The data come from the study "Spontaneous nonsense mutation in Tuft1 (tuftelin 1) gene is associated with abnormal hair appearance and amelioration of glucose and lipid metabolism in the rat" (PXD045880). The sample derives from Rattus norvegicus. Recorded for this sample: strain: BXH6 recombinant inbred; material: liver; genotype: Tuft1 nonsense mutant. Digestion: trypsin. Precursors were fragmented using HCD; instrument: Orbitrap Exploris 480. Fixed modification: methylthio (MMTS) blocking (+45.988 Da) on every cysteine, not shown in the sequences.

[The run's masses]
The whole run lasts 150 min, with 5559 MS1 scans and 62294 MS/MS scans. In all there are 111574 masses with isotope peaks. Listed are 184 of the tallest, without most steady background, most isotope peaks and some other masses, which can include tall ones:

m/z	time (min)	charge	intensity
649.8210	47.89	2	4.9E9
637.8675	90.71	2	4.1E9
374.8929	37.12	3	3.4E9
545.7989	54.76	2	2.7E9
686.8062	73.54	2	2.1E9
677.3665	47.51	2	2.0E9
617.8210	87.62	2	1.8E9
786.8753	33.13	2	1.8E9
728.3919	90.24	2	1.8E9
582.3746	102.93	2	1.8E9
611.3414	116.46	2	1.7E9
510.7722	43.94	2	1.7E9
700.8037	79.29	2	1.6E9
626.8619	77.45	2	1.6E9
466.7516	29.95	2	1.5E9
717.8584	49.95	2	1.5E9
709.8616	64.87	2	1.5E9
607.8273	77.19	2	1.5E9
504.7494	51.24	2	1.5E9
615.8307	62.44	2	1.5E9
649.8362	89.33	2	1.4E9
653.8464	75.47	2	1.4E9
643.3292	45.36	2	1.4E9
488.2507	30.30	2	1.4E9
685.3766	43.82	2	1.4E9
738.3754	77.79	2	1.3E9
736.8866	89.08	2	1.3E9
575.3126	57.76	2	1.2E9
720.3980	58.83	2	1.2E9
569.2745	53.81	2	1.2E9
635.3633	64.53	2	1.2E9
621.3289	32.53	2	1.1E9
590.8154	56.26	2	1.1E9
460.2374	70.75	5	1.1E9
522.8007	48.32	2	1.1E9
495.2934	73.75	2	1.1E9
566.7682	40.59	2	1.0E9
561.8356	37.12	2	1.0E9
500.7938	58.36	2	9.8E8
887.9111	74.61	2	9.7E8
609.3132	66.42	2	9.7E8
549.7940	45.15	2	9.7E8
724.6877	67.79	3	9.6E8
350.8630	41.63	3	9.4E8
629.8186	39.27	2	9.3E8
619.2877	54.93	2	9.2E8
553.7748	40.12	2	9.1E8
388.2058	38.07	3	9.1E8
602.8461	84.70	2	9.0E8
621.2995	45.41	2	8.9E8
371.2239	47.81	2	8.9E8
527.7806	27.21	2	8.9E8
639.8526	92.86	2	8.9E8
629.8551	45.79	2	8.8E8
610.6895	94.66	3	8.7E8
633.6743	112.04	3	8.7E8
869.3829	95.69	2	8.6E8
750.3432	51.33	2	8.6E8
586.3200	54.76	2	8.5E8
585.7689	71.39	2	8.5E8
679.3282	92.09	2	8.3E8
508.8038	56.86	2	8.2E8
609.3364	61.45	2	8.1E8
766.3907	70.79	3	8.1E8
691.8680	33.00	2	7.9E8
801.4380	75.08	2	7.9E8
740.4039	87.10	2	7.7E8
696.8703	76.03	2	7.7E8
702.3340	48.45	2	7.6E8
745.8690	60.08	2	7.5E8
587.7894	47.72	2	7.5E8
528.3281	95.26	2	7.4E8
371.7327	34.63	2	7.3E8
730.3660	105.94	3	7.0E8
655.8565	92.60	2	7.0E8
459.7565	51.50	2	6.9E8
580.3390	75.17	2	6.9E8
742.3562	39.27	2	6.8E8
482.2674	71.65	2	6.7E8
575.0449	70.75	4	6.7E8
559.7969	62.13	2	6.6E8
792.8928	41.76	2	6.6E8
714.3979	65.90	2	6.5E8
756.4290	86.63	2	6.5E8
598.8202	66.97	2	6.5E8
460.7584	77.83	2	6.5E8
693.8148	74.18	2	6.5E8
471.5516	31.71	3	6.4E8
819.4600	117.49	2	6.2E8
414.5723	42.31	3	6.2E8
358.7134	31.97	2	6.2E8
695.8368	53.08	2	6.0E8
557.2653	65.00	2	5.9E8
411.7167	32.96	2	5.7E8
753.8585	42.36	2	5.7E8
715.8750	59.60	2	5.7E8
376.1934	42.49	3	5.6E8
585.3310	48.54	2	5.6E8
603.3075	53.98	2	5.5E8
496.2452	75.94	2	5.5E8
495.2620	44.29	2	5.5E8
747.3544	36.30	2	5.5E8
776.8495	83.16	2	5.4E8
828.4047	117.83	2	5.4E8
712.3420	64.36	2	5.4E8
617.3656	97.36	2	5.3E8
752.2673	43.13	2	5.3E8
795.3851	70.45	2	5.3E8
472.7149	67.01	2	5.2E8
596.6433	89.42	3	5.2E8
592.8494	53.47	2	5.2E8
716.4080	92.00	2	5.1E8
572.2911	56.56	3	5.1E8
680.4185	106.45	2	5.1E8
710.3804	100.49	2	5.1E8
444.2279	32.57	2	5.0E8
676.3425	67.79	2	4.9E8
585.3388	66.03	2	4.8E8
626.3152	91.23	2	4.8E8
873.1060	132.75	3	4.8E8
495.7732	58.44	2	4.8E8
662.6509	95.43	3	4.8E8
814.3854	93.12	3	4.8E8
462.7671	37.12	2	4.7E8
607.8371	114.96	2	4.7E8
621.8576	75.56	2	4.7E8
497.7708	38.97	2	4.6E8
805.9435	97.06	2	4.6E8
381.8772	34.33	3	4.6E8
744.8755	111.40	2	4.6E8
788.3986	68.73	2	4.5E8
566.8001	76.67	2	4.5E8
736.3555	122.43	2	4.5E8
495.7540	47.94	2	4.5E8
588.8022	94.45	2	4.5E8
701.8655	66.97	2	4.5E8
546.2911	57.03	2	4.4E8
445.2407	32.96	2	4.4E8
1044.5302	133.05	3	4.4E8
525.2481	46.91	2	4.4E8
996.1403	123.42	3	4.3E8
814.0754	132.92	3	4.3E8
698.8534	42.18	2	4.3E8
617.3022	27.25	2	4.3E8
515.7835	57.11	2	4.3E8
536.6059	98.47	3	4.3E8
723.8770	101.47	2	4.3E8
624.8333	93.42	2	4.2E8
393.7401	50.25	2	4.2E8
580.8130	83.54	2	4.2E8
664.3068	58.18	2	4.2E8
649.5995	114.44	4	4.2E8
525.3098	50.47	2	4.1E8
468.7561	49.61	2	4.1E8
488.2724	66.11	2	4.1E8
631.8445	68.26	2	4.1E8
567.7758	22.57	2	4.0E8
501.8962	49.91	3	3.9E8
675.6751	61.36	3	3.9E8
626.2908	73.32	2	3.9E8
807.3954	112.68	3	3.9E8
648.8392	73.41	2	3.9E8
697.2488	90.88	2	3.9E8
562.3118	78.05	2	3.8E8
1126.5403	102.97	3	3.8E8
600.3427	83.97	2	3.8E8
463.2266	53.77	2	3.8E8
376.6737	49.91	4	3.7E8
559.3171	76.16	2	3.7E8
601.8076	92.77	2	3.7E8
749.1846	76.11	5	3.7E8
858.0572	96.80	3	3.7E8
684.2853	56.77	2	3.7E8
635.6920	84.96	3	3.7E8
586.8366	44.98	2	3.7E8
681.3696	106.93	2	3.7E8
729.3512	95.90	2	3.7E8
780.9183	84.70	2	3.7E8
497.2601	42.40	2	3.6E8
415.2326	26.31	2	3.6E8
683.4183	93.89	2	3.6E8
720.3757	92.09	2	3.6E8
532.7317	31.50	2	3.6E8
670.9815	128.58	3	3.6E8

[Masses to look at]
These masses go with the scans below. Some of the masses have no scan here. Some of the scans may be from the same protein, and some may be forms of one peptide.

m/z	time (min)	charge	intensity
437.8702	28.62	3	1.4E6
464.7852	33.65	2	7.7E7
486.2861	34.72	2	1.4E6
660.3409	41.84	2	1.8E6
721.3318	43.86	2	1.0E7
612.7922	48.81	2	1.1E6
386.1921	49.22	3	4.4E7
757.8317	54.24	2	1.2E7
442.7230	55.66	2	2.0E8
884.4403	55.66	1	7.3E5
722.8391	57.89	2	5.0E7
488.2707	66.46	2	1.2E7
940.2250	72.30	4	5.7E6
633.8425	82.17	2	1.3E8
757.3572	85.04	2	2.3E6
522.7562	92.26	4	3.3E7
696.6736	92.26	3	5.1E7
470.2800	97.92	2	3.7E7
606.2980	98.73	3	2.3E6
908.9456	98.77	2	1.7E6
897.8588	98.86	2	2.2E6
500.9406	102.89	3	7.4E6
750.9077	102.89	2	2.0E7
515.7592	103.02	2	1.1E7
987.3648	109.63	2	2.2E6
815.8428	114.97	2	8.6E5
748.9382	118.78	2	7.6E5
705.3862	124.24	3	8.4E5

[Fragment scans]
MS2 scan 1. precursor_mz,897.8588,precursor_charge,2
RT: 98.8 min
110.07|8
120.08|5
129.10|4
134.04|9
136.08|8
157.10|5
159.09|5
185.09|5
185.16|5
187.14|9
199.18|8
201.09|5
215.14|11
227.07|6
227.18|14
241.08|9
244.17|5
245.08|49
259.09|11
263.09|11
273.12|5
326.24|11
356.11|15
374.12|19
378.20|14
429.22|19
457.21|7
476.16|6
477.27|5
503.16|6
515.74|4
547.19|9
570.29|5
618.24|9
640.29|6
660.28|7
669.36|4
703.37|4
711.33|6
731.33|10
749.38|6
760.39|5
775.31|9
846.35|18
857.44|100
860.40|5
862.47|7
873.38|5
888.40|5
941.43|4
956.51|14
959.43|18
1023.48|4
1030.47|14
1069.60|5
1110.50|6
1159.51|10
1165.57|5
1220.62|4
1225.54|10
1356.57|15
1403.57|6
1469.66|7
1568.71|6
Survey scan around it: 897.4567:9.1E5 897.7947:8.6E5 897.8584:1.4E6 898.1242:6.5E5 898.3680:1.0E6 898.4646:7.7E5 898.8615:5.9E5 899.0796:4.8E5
Marked peaks:
134.04 → y1
245.08 → y2-H2O
263.09 → y2
374.12 → y3-H2O
476.16 → internal PCTQ
503.16 → internal EEDE
618.24 → b6
660.28 → internal PCTQAL
731.33 → b7
846.35 → b8
941.43 → b9-H2O
959.43 → b9
1030.47 → b10
1159.51 → b11
1403.57 → b13
ID: APCTQALDLAEEDEED (99%)

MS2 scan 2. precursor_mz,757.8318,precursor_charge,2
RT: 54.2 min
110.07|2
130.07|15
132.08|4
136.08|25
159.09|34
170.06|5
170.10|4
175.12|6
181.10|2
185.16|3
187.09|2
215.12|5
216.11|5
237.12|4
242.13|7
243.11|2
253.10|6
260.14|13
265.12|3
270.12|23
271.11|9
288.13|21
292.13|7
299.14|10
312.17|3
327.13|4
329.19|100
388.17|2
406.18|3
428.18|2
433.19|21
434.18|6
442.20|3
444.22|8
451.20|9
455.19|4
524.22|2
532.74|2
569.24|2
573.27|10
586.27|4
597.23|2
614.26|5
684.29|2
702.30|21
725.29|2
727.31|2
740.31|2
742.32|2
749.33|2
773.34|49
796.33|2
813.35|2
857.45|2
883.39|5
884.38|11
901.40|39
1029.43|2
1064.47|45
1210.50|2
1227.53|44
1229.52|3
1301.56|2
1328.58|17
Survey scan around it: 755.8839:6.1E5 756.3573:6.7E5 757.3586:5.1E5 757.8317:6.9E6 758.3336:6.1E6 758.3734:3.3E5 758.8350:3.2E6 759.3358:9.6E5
Marked peaks:
136.08 → imm. Y
159.09 → imm. W
175.12 → y1
237.12 → internal TY-CO
260.14 → a2
265.12 → internal TY
270.12 → b2-H2O
288.13 → b2
292.13 → internal YQ
299.14 → internal YY-CO
312.17 → y3-NH3
327.13 → internal YY
329.19 → y3
428.18 → internal TYY
433.19 → b3-H2O
442.20 → y8-H2O 2+
444.22 → y4
451.20 → b3
455.19 → internal YYQ
524.22 → y9-NH3 2+
532.74 → y9 2+
573.27 → y5
586.27 → a4
614.26 → b4
684.29 → y6-H2O
702.30 → y6
725.29 → b5-NH3
742.32 → b5
749.33 → precursor-NH3 2+
773.34 → y7
796.33 → b6-NH3
883.39 → y8-H2O
884.38 → y8-NH3
901.40 → y8
1064.47 → y9
1210.50 → y10-NH3
1227.53 → y10
1328.58 → y11
ID: WTYYQAEEDPGR (99%)

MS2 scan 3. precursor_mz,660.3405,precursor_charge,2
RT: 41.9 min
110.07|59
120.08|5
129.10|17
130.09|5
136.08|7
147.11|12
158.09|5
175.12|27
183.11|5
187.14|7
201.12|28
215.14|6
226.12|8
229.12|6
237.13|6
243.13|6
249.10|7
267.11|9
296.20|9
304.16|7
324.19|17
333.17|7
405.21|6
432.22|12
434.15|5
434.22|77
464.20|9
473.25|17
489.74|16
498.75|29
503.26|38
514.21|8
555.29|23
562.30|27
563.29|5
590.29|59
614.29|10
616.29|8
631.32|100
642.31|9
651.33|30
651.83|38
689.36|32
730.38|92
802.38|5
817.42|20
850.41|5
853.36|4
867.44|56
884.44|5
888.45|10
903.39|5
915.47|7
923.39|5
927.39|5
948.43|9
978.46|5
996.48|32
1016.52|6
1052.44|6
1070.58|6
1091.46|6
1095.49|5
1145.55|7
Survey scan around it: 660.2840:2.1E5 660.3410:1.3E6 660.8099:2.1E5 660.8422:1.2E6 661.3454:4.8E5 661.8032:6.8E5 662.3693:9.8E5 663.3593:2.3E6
Marked peaks:
110.07 → imm. H
158.09 → y1-NH3
175.12 → y1
183.11 → a2
215.14 → internal IE-CO
237.13 → internal HV
243.13 → internal IE
249.10 → internal EH-H2O
267.11 → internal EH
296.20 → a3
304.16 → y2
324.19 → b3
432.22 → y3
434.22 → y7 2+
489.74 → y8-H2O 2+
498.75 → y8 2+
503.26 → y4
555.29 → y9 2+
562.30 → a5
590.29 → b5
614.29 → y5-NH3
631.32 → y5
651.33 → precursor-H2O 2+
651.83 → precursor-NH3 2+
689.36 → b6
730.38 → y6
817.42 → b7
850.41 → y7-NH3
867.44 → y7
888.45 → b8
996.48 → y8
1016.52 → b9
1145.55 → b10
ID: (-17.03)-QVIEHVQAQER (99%)

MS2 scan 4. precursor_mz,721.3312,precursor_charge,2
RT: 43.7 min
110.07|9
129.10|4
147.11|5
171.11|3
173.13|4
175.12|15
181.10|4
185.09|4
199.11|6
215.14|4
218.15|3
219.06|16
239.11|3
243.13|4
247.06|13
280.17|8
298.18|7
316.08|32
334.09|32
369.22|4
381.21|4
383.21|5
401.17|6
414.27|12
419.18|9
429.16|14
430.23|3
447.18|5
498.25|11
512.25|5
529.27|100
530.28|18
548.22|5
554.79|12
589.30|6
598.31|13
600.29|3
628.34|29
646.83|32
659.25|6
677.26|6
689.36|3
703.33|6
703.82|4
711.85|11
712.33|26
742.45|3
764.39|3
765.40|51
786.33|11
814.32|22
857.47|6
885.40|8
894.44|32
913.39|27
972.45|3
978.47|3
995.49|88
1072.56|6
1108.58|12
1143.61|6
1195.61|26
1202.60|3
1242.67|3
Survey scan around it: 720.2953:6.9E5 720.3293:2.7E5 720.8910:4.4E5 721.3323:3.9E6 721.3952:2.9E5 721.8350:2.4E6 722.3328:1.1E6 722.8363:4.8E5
Marked peaks:
110.07 → imm. H
175.12 → y1
185.09 → internal PS
215.14 → internal IT
219.06 → a2
247.06 → b2
280.17 → internal PSI-H2O
298.18 → internal PSI
316.08 → b3-H2O
334.09 → b3
383.21 → y6 2+
419.18 → a4
429.16 → b4-H2O
447.18 → b4
498.25 → y8 2+
512.25 → y4-NH3
529.27 → y4
548.22 → b5
554.79 → y9 2+
589.30 → y10-H2O 2+
598.31 → y10 2+
628.34 → y5
646.83 → y11 2+
659.25 → b6-H2O
677.26 → b6
712.33 → precursor-H2O 2+
765.40 → y6
786.33 → a7
814.32 → b7
885.40 → a8
894.44 → y7
913.39 → b8
978.47 → y8-NH3
995.49 → y8
1108.58 → y9
1195.61 → y10
ID: CPSITEHVPQER (99%)

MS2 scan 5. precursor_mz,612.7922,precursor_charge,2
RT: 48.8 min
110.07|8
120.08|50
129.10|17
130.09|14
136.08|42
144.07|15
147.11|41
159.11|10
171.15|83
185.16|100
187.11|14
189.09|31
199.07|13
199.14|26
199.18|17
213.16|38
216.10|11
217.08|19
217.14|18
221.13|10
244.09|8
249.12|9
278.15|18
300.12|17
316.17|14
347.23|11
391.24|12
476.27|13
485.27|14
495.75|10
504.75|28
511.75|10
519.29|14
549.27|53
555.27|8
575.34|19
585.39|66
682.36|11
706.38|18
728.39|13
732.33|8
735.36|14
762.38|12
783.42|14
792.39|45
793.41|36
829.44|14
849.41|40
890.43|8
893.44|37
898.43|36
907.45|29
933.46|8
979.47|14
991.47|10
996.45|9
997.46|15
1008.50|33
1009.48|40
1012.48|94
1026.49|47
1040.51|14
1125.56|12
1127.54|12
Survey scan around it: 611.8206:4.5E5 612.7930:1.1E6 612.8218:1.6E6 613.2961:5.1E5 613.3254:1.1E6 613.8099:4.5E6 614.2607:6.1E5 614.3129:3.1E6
Marked peaks:
129.10 → y1-H2O
130.09 → y1-NH3
147.11 → y1
189.09 → a2
199.07 → b2-H2O
217.08 → b2
300.12 → b3-H2O
347.23 → y3
476.27 → y4
495.75 → y9-H2O 2+
575.34 → y5
706.38 → y6
793.41 → y7
890.43 → y8-NH3
907.45 → y8
991.47 → y9-NH3
1008.50 → y9
ID: DTTNSMVESIK (99%)

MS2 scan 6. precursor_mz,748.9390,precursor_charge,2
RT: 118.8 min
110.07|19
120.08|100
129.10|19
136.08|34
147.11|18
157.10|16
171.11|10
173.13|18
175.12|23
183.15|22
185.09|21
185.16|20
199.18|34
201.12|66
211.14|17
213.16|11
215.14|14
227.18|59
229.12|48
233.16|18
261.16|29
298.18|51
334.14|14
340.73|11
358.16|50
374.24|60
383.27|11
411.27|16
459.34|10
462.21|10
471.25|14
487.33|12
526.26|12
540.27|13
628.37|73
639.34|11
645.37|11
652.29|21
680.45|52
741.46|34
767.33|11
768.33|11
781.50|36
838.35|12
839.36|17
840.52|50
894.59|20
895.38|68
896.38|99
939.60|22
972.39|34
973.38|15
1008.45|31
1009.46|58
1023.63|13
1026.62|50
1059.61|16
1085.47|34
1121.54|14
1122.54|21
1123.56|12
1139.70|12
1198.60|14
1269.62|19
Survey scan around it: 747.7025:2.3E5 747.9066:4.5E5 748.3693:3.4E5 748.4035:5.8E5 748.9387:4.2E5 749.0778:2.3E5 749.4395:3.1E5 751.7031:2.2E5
Marked peaks:
129.10 → y1-H2O
147.11 → y1
201.12 → a2
229.12 → b2
358.16 → b3
471.25 → b4
540.27 → b5-H2O
628.37 → y6
639.34 → b6-H2O
840.52 → y8
939.60 → y9
1026.62 → y10
1139.70 → y11
ID: DIELSVVLPGDVLK (90%)

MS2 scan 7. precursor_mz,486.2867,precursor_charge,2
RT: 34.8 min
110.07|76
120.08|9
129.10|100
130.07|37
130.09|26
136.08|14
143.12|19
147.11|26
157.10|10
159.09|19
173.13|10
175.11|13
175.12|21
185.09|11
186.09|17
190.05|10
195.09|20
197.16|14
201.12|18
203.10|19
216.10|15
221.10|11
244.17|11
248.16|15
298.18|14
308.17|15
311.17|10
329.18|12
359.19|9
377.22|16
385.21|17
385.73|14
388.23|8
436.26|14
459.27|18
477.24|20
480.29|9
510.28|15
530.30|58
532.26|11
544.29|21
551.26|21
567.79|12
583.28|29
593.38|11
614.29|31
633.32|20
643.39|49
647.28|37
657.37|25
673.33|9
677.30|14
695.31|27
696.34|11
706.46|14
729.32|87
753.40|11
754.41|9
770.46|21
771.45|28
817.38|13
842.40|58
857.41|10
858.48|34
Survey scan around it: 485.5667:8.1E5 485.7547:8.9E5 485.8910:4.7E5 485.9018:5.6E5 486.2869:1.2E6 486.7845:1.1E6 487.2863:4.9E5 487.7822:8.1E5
Marked peaks:
173.13 → a2
175.12 → y1
201.12 → b2
311.17 → b3-H2O
329.18 → b3
388.23 → y3
459.27 → y4
530.30 → y5
643.39 → y6
754.41 → y7-NH3
771.45 → y7
858.48 → y8
ID: ISQLAAVNR (99%)

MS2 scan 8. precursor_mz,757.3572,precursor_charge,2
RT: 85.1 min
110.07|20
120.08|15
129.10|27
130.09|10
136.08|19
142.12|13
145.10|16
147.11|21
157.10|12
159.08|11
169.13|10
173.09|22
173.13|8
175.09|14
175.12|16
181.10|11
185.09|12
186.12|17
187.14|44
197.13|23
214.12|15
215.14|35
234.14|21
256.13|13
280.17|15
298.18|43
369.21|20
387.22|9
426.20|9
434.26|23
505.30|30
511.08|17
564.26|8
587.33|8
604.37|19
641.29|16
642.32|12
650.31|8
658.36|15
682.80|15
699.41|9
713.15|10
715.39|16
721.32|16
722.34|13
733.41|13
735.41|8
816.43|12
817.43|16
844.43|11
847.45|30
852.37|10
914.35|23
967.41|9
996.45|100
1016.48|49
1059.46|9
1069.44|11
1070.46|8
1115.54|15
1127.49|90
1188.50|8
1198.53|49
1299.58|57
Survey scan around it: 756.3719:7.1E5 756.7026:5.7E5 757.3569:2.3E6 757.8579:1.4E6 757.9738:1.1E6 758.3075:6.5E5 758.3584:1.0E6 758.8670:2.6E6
Marked peaks:
129.10 → y1-H2O
130.09 → y1-NH3
145.10 → internal TA-CO
147.11 → y1
159.08 → internal AS
173.09 → internal TA
187.14 → a2
197.13 → b2-H2O
215.14 → b2
234.14 → y2
298.18 → b3-H2O
369.21 → b4-H2O
387.22 → b4
434.26 → y4
505.30 → y5
604.37 → y6
641.29 → y12-H2O 2+
733.41 → y7
847.45 → y8
996.45 → y9
1127.49 → y10
1198.53 → y11
1299.58 → y12
ID: LTTAMCNEVASLSK (99%)

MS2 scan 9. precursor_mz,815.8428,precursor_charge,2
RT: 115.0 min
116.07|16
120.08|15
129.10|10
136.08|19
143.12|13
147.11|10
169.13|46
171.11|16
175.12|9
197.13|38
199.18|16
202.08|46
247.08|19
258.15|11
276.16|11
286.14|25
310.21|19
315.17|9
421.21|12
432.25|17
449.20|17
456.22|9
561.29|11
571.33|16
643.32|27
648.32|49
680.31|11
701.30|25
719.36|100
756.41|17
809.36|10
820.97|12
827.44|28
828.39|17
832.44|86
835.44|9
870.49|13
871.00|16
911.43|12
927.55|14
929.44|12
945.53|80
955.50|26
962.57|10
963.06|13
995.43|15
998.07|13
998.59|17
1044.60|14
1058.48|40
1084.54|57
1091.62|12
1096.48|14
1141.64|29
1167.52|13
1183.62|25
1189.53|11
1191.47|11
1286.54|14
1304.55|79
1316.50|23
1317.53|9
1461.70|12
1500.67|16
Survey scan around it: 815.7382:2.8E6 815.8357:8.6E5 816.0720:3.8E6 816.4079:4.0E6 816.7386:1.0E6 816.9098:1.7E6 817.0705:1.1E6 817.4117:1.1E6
Marked peaks:
129.10 → y1-H2O
147.11 → y1
202.08 → b2
315.17 → b3
680.31 → y6
809.36 → y7
995.43 → y8
1096.48 → y9
1167.52 → y10
1316.50 → y11
ID: SNLCATWEALEACK (90%)
Another precursor seems to contribute: AVDYVEQALGYFTR, charge 2, m/z 816.41; its peaks: b2 171.11, y1 175.12, b3 286.14, b4 449.20, y5 643.32, y6 756.41, y7 827.44, y8 955.50, y9 1084.54, y10 1183.62, y12 1461.70

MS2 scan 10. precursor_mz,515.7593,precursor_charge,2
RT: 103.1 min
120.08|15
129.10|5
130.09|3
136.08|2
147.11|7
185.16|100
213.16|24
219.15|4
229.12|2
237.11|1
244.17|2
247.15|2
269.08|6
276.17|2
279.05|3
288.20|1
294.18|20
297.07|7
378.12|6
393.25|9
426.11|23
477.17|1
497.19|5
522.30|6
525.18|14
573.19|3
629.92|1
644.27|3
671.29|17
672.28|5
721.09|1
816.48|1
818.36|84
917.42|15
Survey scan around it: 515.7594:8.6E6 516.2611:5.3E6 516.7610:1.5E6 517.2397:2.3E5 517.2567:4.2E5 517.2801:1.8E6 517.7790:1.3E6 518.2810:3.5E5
Marked peaks:
120.08 → imm. F
129.10 → y1-H2O
130.09 → y1-NH3
147.11 → y1
185.16 → a2
213.16 → b2
219.15 → internal VF-CO
229.12 → internal EV
247.15 → internal VF
269.08 → internal FC-CO
276.17 → y2-H2O
279.05 → internal CE
294.18 → y2
297.07 → internal FC
378.12 → internal CEV
393.25 → y3
426.11 → internal FCE
522.30 → y4
525.18 → internal VFCE
671.29 → y5
818.36 → y6
917.42 → y7
ID: LVFCEVFK (99%)

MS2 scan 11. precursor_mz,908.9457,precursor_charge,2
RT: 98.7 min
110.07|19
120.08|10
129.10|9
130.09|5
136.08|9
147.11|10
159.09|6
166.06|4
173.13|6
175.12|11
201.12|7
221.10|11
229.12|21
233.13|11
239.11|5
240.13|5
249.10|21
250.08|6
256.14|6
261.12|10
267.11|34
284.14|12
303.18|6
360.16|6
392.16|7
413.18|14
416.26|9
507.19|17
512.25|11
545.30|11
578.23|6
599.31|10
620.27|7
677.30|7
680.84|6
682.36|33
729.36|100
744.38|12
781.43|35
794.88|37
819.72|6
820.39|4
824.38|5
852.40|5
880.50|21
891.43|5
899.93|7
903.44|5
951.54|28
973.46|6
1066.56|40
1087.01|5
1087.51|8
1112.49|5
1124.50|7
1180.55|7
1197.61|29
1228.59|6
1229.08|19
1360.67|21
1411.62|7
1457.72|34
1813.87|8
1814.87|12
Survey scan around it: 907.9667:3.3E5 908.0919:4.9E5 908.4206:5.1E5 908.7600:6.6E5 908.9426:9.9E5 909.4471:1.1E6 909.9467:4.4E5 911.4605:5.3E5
Marked peaks:
110.07 → imm. H
136.08 → imm. Y
175.12 → y1
201.12 → a2
229.12 → b2
233.13 → internal PY-CO
239.11 → internal HE-CO
249.10 → internal HE-H2O
261.12 → internal PY
267.11 → internal HE
303.18 → y2
360.16 → b3
392.16 → internal MPY
416.26 → y3
507.19 → internal DMPY
545.30 → y4
578.23 → internal PYMDA
599.31 → y10 2+
620.27 → b5
677.30 → internal PYMDAV
680.84 → y11 2+
682.36 → y5
729.36 → y12 2+
781.43 → y6
794.88 → y13 2+
852.40 → y14 2+
880.50 → y7
899.93 → precursor-H2O 2+
951.54 → y8
1066.56 → y9
1197.61 → y10
1360.67 → y11
1457.72 → y12
ID: LDMPYMDAVVHEIQR (99%)

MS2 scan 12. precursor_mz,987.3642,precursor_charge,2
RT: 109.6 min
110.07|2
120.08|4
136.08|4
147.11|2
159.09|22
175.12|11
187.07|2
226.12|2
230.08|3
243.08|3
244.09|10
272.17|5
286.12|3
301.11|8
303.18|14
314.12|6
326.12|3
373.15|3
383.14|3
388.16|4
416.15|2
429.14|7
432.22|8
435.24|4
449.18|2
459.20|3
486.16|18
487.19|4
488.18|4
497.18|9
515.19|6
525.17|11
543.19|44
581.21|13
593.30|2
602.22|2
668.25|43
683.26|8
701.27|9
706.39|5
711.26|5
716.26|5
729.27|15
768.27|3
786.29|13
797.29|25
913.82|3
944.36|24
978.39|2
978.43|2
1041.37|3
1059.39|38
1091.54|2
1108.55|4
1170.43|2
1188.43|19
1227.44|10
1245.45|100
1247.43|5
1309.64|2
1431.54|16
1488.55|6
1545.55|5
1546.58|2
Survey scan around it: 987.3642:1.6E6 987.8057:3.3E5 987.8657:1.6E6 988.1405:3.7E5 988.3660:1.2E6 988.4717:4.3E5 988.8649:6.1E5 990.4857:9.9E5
Marked peaks:
120.08 → imm. F
159.09 → imm. W
175.12 → y1
187.07 → internal AD
230.08 → internal DGG
243.08 → b2
286.12 → a3
301.11 → internal ADGG
303.18 → y2
314.12 → b3
373.15 → internal WGE
416.15 → internal DGGW
429.14 → b4
432.22 → y3
486.16 → b5
488.18 → internal WGED
515.19 → a6
525.17 → b6-H2O
543.19 → b6
581.21 → y4
668.25 → y5
701.27 → a7
711.26 → b7-H2O
716.26 → y11 2+
729.27 → b7
768.27 → b8-H2O
786.29 → b8
797.29 → y6
944.36 → y7
1041.37 → y8-H2O
1059.39 → y8
1170.43 → y9-H2O
1188.43 → y9
1227.44 → y10-H2O
1245.45 → y10
1431.54 → y11
1488.55 → y12
ID: (-17.03)-QMADGGWGEDFESCEQR (99%)

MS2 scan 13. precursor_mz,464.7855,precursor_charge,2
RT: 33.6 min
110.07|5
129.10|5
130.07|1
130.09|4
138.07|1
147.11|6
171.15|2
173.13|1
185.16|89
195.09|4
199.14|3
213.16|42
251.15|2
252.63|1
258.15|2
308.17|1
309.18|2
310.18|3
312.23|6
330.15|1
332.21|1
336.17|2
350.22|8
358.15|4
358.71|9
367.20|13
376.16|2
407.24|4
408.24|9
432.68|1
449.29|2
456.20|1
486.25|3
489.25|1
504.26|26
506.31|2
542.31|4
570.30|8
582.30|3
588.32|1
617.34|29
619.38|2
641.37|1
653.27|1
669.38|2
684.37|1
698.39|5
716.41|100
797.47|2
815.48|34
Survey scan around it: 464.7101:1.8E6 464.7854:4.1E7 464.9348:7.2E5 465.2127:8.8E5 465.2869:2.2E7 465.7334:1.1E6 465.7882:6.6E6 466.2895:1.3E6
Marked peaks:
110.07 → imm. H
129.10 → y1-H2O
130.09 → y1-NH3
147.11 → y1
171.15 → internal VV-CO
185.16 → a2
195.09 → internal HG
199.14 → internal VV
213.16 → b2
251.15 → internal LH
252.63 → y4 2+
308.17 → internal LHG
309.18 → y5 2+
310.18 → y2
312.23 → b3
350.22 → internal VLH
358.15 → internal HGY
358.71 → y6 2+
367.20 → y3
407.24 → internal VLHG
408.24 → y7 2+
449.29 → internal VVLH
486.25 → y4-H2O
504.26 → y4
617.34 → y5
716.41 → y6
815.48 → y7
ID: IVVLHGYK (99%)

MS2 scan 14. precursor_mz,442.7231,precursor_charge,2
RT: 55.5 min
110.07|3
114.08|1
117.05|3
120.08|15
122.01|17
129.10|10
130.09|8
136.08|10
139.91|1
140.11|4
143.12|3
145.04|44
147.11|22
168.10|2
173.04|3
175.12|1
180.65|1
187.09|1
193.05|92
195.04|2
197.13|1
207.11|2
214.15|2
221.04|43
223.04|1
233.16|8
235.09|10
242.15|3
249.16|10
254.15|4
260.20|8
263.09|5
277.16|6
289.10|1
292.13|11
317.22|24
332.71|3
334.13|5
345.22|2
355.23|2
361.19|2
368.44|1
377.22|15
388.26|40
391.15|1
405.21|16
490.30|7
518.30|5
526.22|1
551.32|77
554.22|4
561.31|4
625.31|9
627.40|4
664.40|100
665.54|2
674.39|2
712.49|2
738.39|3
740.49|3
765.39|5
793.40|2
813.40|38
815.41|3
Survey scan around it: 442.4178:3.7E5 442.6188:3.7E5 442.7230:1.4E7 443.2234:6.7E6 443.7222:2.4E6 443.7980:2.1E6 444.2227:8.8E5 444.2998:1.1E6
Marked peaks:
129.10 → y1-H2O
130.09 → y1-NH3
136.08 → imm. Y
147.11 → y1
193.05 → a2
221.04 → b2
242.15 → internal AGI
249.16 → internal LY-CO
260.20 → y2
263.09 → internal CL
277.16 → internal LY
292.13 → internal YAG
317.22 → y3
332.71 → y6 2+
334.13 → b3
388.26 → y4
405.21 → internal LYAG
551.32 → y5
664.40 → y6
813.40 → y7
ID: ACLYAGIK (99%)

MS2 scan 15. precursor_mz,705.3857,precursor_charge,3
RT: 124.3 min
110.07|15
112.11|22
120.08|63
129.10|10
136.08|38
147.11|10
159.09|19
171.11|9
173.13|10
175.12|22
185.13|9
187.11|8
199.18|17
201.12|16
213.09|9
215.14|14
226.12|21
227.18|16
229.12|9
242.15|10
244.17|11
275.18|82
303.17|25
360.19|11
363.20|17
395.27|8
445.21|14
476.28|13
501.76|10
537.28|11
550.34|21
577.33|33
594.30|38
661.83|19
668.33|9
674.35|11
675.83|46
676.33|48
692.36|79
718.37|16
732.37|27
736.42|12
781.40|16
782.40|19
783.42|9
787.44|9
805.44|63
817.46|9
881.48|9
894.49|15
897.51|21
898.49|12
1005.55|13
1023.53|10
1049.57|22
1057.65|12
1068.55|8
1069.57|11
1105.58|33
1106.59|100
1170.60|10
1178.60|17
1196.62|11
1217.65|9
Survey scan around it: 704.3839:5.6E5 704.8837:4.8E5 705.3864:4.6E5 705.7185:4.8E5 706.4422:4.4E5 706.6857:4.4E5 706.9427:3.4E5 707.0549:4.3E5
Marked peaks:
175.12 → y1
199.18 → a2
227.18 → b2
363.20 → y3
395.27 → b4-H2O
476.28 → y4
577.33 → y5
674.35 → y6-H2O
692.36 → y6
787.44 → y7-H2O
805.44 → y7
897.51 → b8
1178.60 → b11-H2O
1196.62 → b11
1217.65 → y11
ID: LLSVLQQDPDSILDTLTSR (99%)

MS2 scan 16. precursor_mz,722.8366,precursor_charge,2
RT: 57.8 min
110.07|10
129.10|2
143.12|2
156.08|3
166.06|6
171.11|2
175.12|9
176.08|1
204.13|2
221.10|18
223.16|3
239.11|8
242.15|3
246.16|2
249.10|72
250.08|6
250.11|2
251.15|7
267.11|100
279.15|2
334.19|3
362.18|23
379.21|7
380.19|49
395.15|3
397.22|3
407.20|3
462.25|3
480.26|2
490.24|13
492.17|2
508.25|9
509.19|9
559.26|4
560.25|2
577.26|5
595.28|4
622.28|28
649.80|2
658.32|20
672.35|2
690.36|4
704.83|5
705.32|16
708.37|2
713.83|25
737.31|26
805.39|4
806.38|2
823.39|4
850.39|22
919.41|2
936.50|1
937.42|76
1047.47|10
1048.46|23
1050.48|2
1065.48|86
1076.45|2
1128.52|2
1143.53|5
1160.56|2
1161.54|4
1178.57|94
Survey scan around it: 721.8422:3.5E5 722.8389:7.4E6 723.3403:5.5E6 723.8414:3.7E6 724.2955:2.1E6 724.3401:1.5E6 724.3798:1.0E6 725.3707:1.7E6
Marked peaks:
110.07 → imm. H
175.12 → y1
223.16 → internal HL-CO
239.11 → a2
242.15 → internal LQ
246.16 → y2
249.10 → b2-H2O
251.15 → internal HL
267.11 → b2
362.18 → b3-H2O
379.21 → internal HLQ
380.19 → b3
395.15 → y3
480.26 → a4
490.24 → b4-H2O
492.17 → y4-NH3
508.25 → b4
595.28 → b5
622.28 → y5
649.80 → y11-NH3 2+
658.32 → y11 2+
690.36 → b6-H2O
708.37 → b6
713.83 → precursor-H2O 2+
737.31 → y6
805.39 → b7-H2O
823.39 → b7
850.39 → y7
919.41 → y8-H2O
937.42 → y8
1047.47 → y9-H2O
1048.46 → y9-NH3
1065.48 → y9
1160.56 → y10-H2O
1161.54 → y10-NH3
1178.57 → y10
ID: EHLQSLDINCAR (99%)

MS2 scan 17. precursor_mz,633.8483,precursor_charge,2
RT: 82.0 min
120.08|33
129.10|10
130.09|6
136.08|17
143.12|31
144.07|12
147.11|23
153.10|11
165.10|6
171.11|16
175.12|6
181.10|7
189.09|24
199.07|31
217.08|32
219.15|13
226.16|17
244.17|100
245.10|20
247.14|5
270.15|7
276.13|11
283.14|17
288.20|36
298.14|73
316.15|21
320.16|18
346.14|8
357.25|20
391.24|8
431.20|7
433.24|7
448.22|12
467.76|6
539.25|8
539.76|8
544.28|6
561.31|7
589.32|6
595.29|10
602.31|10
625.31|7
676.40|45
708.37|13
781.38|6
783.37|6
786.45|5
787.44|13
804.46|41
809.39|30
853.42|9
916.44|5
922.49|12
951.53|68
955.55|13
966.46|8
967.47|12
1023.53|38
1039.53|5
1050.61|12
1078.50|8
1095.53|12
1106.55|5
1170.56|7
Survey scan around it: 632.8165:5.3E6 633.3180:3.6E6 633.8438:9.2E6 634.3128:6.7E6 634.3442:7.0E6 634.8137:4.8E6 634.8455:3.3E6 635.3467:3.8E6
Marked peaks:
120.08 → imm. F
129.10 → y1-H2O
130.09 → y1-NH3
136.08 → imm. Y
147.11 → y1
189.09 → a2
199.07 → b2-H2O
217.08 → b2
219.15 → internal VF-CO
226.16 → y2-H2O
244.17 → y2
247.14 → internal VF
276.13 → internal FQ
298.14 → b3-H2O
316.15 → b3
320.16 → internal GYV
357.25 → y3
433.24 → internal GYVI
448.22 → internal QGYV
467.76 → y8-NH3 2+
676.40 → y6
804.46 → y7
951.53 → y8
1050.61 → y9
ID: DTVFQGYVIPK (90%)
Another precursor seems to contribute: PM(+15.99)TLGYWDIR, charge 2, m/z 634.31; its peaks: y1 175.12, b2 245.10, y2 288.20, b3 346.14, y6 809.39, y8 1023.53, y9 1170.56

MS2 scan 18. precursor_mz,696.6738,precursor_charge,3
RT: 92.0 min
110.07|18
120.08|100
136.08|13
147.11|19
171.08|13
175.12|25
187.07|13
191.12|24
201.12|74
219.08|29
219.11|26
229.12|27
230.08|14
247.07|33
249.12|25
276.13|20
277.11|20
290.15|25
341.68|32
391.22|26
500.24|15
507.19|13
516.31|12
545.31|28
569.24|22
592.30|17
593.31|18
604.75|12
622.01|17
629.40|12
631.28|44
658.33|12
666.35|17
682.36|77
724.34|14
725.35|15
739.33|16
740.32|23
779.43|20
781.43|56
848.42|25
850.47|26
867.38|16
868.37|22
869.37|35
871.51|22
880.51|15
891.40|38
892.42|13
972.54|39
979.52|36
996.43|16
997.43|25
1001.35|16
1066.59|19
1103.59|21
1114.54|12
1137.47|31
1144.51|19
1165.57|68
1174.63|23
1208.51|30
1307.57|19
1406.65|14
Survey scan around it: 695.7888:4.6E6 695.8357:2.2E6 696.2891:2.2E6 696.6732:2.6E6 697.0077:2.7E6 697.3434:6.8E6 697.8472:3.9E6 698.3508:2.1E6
Relative to scan 11, this peptide measures about 271.12 Da heavier. Shared peaks include scan 11's y1, y4, y5, y6 and y7. Shifted by that mass: scan 11's b2 to 500.24 (b4 here), b3 to 631.28 (b5 here), b5 to 891.40 (b7 here).
Marked peaks:
110.07 → imm. H
136.08 → imm. Y
175.12 → y1
341.68 → y5 2+
391.22 → y6 2+
500.24 → b4
507.19 → internal DMPY
545.31 → y4
569.24 → b9 2+
604.75 → b10 2+
631.28 → b5
658.33 → y16 3+
682.36 → y5
781.43 → y6
880.51 → y7
891.40 → b7
1137.47 → b9
1208.51 → b10
1307.57 → b11
1406.65 → b12
ID: DRLDMPYMDAVVHEIQR (99%)
Another precursor seems to contribute: AFAMTNQILVER, charge 2, m/z 696.88; its peaks: b2 219.11, b3 290.15, y4 516.31, y5 629.40, y8 972.54, y9 1103.59, y10 1174.63

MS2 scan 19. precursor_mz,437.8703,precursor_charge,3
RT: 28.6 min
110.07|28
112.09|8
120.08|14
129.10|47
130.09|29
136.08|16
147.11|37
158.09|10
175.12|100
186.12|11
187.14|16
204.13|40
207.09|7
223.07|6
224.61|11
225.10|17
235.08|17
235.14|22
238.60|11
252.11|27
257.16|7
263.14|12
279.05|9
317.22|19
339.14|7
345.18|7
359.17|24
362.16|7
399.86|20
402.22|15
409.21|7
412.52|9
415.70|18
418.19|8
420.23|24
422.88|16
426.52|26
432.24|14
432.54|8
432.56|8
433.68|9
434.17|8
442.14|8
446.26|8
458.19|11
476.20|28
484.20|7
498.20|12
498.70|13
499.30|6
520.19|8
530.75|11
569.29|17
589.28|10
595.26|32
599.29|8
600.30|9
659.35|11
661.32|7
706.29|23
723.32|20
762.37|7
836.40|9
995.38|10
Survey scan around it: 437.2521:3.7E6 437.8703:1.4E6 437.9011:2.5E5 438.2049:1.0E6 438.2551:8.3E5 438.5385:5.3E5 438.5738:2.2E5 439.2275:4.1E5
Marked peaks:
110.07 → imm. H
129.10 → y1-H2O
130.09 → y1-NH3
147.11 → y1
186.12 → y2-H2O
204.13 → y2
207.09 → internal HS-H2O
225.10 → internal HS
235.08 → b2-NH3
238.60 → b4 2+
252.11 → b2
279.05 → internal CE
317.22 → y3
339.14 → b3
359.17 → b6 2+
362.16 → y6 2+
399.86 → y10 3+
433.68 → b7 2+
446.26 → y4
458.19 → b4-H2O
476.20 → b4
498.20 → b8 2+
498.70 → b8 2+ isotope
520.19 → internal LQCE
530.75 → y9 2+
589.28 → b5
595.26 → y5
706.29 → y6-NH3
723.32 → y6
836.40 → y7
995.38 → b8
ID: NHSHLQCEIGK (99%)

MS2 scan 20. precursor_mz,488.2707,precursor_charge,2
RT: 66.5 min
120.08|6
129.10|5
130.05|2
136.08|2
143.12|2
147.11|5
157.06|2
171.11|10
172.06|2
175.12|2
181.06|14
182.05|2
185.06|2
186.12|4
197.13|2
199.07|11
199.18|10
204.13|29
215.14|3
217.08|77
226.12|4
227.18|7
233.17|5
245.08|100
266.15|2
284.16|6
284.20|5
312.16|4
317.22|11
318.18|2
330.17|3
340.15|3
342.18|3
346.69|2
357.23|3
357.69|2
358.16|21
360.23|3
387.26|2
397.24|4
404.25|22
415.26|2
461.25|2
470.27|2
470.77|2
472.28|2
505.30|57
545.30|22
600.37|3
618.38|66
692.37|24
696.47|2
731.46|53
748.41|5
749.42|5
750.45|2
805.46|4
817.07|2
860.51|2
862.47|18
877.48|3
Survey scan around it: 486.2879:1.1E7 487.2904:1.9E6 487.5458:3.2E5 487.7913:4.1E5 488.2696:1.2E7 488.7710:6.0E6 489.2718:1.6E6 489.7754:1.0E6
Marked peaks:
129.10 → y1-H2O
143.12 → internal LG-CO
147.11 → y1
171.11 → internal LG
186.12 → y2-H2O
197.13 → internal LT-H2O
199.18 → internal LL-CO
204.13 → y2
215.14 → internal LT
217.08 → a2
227.18 → internal LL
245.08 → b2
317.22 → y3
330.17 → a3
340.15 → b3-H2O
357.23 → y7-H2O 2+
358.16 → b3
404.25 → y4
415.26 → internal LLTS
505.30 → y5
600.37 → y6-H2O
618.38 → y6
731.46 → y7
860.51 → y8
ID: DELLTSLGK (99%)

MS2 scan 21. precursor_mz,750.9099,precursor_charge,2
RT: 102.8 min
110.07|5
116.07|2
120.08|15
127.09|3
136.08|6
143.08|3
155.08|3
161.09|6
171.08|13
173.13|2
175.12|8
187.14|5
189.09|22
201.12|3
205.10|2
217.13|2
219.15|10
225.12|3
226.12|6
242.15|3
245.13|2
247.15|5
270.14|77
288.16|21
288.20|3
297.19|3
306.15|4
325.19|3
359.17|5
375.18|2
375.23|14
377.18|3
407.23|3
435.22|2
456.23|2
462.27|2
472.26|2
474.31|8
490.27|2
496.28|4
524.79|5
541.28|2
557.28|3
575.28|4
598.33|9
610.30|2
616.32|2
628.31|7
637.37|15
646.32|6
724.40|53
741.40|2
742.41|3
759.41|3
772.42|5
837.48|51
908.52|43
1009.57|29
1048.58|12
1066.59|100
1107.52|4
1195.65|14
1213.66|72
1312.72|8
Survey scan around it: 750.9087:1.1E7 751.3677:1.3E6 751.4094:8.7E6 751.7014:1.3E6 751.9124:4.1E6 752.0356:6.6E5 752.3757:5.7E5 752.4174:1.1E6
Marked peaks:
120.08 → imm. F
136.08 → imm. Y
161.09 → a2
171.08 → b2-H2O
173.13 → internal TV-CO
175.12 → y1
189.09 → b2
201.12 → internal TV
205.10 → internal FG
219.15 → internal VF-CO
247.15 → internal VF
270.14 → b3-H2O
288.16 → b3
288.20 → y2
306.15 → internal FGT
375.23 → y3
407.23 → a4
435.22 → b4
474.31 → y4
496.28 → y9-H2O 2+
524.79 → y10-H2O 2+
575.28 → b6-H2O
598.33 → y11-H2O 2+
646.32 → b7-H2O
724.40 → y6
759.41 → b8-H2O
837.48 → y7
908.52 → y8
1009.57 → y9
1048.58 → y10-H2O
1066.59 → y10
1195.65 → y11-H2O
1213.66 → y11
1312.72 → y12
ID: STVFGTALSYVSLR (99%)

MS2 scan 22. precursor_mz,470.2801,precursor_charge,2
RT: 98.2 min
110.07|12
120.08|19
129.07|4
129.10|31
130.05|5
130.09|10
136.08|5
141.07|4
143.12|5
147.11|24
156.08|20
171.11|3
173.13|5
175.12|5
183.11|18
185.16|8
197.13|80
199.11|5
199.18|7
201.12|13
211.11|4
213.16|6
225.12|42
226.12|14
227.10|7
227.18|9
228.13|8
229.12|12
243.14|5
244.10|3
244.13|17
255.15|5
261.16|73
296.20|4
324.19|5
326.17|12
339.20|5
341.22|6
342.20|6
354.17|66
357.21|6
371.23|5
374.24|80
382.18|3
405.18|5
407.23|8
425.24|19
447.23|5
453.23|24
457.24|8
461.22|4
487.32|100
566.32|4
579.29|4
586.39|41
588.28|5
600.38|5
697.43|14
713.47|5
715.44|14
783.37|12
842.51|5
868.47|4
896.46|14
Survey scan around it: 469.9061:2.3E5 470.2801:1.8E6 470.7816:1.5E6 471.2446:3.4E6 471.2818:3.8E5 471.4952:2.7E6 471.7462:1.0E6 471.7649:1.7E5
Marked peaks:
129.10 → y1-H2O
130.09 → y1-NH3
147.11 → y1
185.16 → internal VI-CO
197.13 → a2
199.18 → internal IL-CO
201.12 → internal EV-CO
211.11 → internal EV-H2O
213.16 → internal VI
225.12 → b2
227.18 → internal IL
228.13 → internal LN
229.12 → internal EV
243.14 → y2-H2O
244.13 → y2-NH3
261.16 → y2
324.19 → internal LEV-H2O
326.17 → a3
341.22 → internal ILN
342.20 → internal LEV
354.17 → b3
357.21 → y3-NH3
374.24 → y3
425.24 → a4
453.23 → b4
487.32 → y4
566.32 → b5
586.39 → y5
697.43 → y6-H2O
715.44 → y6
ID: (-17.03)-QLEVILNK (98%)

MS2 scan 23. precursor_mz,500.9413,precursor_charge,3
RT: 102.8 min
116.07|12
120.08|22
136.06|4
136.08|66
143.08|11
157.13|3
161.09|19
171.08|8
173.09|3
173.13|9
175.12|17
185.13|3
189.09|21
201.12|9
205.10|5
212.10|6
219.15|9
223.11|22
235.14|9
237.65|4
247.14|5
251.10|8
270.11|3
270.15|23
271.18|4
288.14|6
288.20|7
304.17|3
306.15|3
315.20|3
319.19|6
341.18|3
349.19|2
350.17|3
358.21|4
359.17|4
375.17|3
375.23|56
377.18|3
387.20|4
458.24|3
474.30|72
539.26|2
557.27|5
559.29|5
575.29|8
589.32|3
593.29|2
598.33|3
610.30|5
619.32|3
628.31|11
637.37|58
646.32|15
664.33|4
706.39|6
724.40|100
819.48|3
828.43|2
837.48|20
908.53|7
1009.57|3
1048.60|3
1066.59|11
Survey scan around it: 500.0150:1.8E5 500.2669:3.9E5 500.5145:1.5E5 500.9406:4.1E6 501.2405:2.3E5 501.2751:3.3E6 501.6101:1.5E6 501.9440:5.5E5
The same neutral mass as scan 21, in a different charge state and at about the same time. The peaks in common include scan 21's y2, y3, y4, y6, y7, y8, y9 and y10.
Marked peaks:
120.08 → imm. F
136.08 → imm. Y
157.13 → internal AL-CO
161.09 → a2
171.08 → b2-H2O
173.09 → internal TA
173.13 → internal TV-CO
175.12 → y1
185.13 → internal AL
189.09 → b2
201.12 → internal TV
205.10 → internal FG
219.15 → internal VF-CO
223.11 → internal SY-CO
237.65 → y4 2+
247.14 → internal VF
251.10 → internal SY
270.15 → b3-H2O
271.18 → y2-NH3
288.20 → y2
304.17 → internal VFG
306.15 → internal FGT
319.19 → y5 2+
350.17 → internal SYV
358.21 → y3-NH3
375.23 → y3
377.18 → internal FGTA
474.30 → y4
575.29 → b6-H2O
598.33 → y11-H2O 2+
637.37 → y5
646.32 → b7-H2O
664.33 → b7
706.39 → y6-H2O
724.40 → y6
819.48 → y7-H2O
837.48 → y7
908.53 → y8
1009.57 → y9
1066.59 → y10
ID: STVFGTALSYVSLR (99%)

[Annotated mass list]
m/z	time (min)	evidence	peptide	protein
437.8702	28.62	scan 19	NHSHLQCEIGK	Pml
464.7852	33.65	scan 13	IVVLHGYK	Cyp2e1
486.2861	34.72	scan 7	ISQLAAVNR	Pml
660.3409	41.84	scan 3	(-17.03)-QVIEHVQAQER	Pml
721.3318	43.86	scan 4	CPSITEHVPQER	a variant or close relative of Lss
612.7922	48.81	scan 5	DTTNSMVESIK	Osbpl9
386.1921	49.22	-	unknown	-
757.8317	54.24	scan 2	WTYYQAEEDPGR	Lss
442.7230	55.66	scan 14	ACLYAGIK	Glul
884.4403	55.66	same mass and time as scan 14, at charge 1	ACLYAGIK	Glul
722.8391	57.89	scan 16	EHLQSLDINCAR	Cyp2e1
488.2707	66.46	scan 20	DELLTSLGK	Akr1d1
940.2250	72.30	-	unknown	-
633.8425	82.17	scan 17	DTVFQGYVIPK	Cyp2e1
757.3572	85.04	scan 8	LTTAMCNEVASLSK	Fam114a1
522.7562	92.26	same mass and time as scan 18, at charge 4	DRLDMPYMDAVVHEIQR	Cyp2e1
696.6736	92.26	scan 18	DRLDMPYMDAVVHEIQR	Cyp2e1
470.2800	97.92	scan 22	(-17.03)-QLEVILNK	Akr1d1
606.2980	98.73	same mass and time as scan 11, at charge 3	LDMPYMDAVVHEIQR	Cyp2e1
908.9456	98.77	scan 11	LDMPYMDAVVHEIQR	Cyp2e1
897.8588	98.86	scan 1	APCTQALDLAEEDEED	Mtx1
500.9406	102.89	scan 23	STVFGTALSYVSLR	Lss
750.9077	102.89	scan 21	STVFGTALSYVSLR	Lss
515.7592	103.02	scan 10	LVFCEVFK	Glul
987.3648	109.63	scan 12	(-17.03)-QMADGGWGEDFESCEQR	Lss
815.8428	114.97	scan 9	SNLCATWEALEACK	Akr1d1
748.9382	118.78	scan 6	DIELSVVLPGDVLK	Cobll1
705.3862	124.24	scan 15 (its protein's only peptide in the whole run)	LLSVLQQDPDSILDTLTSR	Card6 (rests on one peptide)

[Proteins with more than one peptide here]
- Scans 2, 4, 12, 21 and 23: 4 peptides of Lanosterol synthase (Lss, P48450) or of its close relatives.
- Scans 3, 7 and 19: 3 peptides of PML nuclear body scaffold (Pml, F1M589). These scans cover residues 242-252, 306-316 and 678-686 of its 934 residues.
- Scans 9, 20 and 22: 3 peptides of Aldo-keto reductase family 1 member D1 (Akr1d1, P31210). These scans cover residues 144-157, 174-181 and 241-249 of its 326 residues.
- Scans 10 and 14: 2 peptides of Glutamine synthetase (Glul, P09606). These scans cover residues 96-103 and 182-189 of its 373 residues.
- Scans 11, 13, 16, 17 and 18: 5 peptides of Cytochrome P450 2E1 (Cyp2e1, P05182). These scans cover residues 77-84, 252-263, 343-359 and 375-385 of its 493 residues.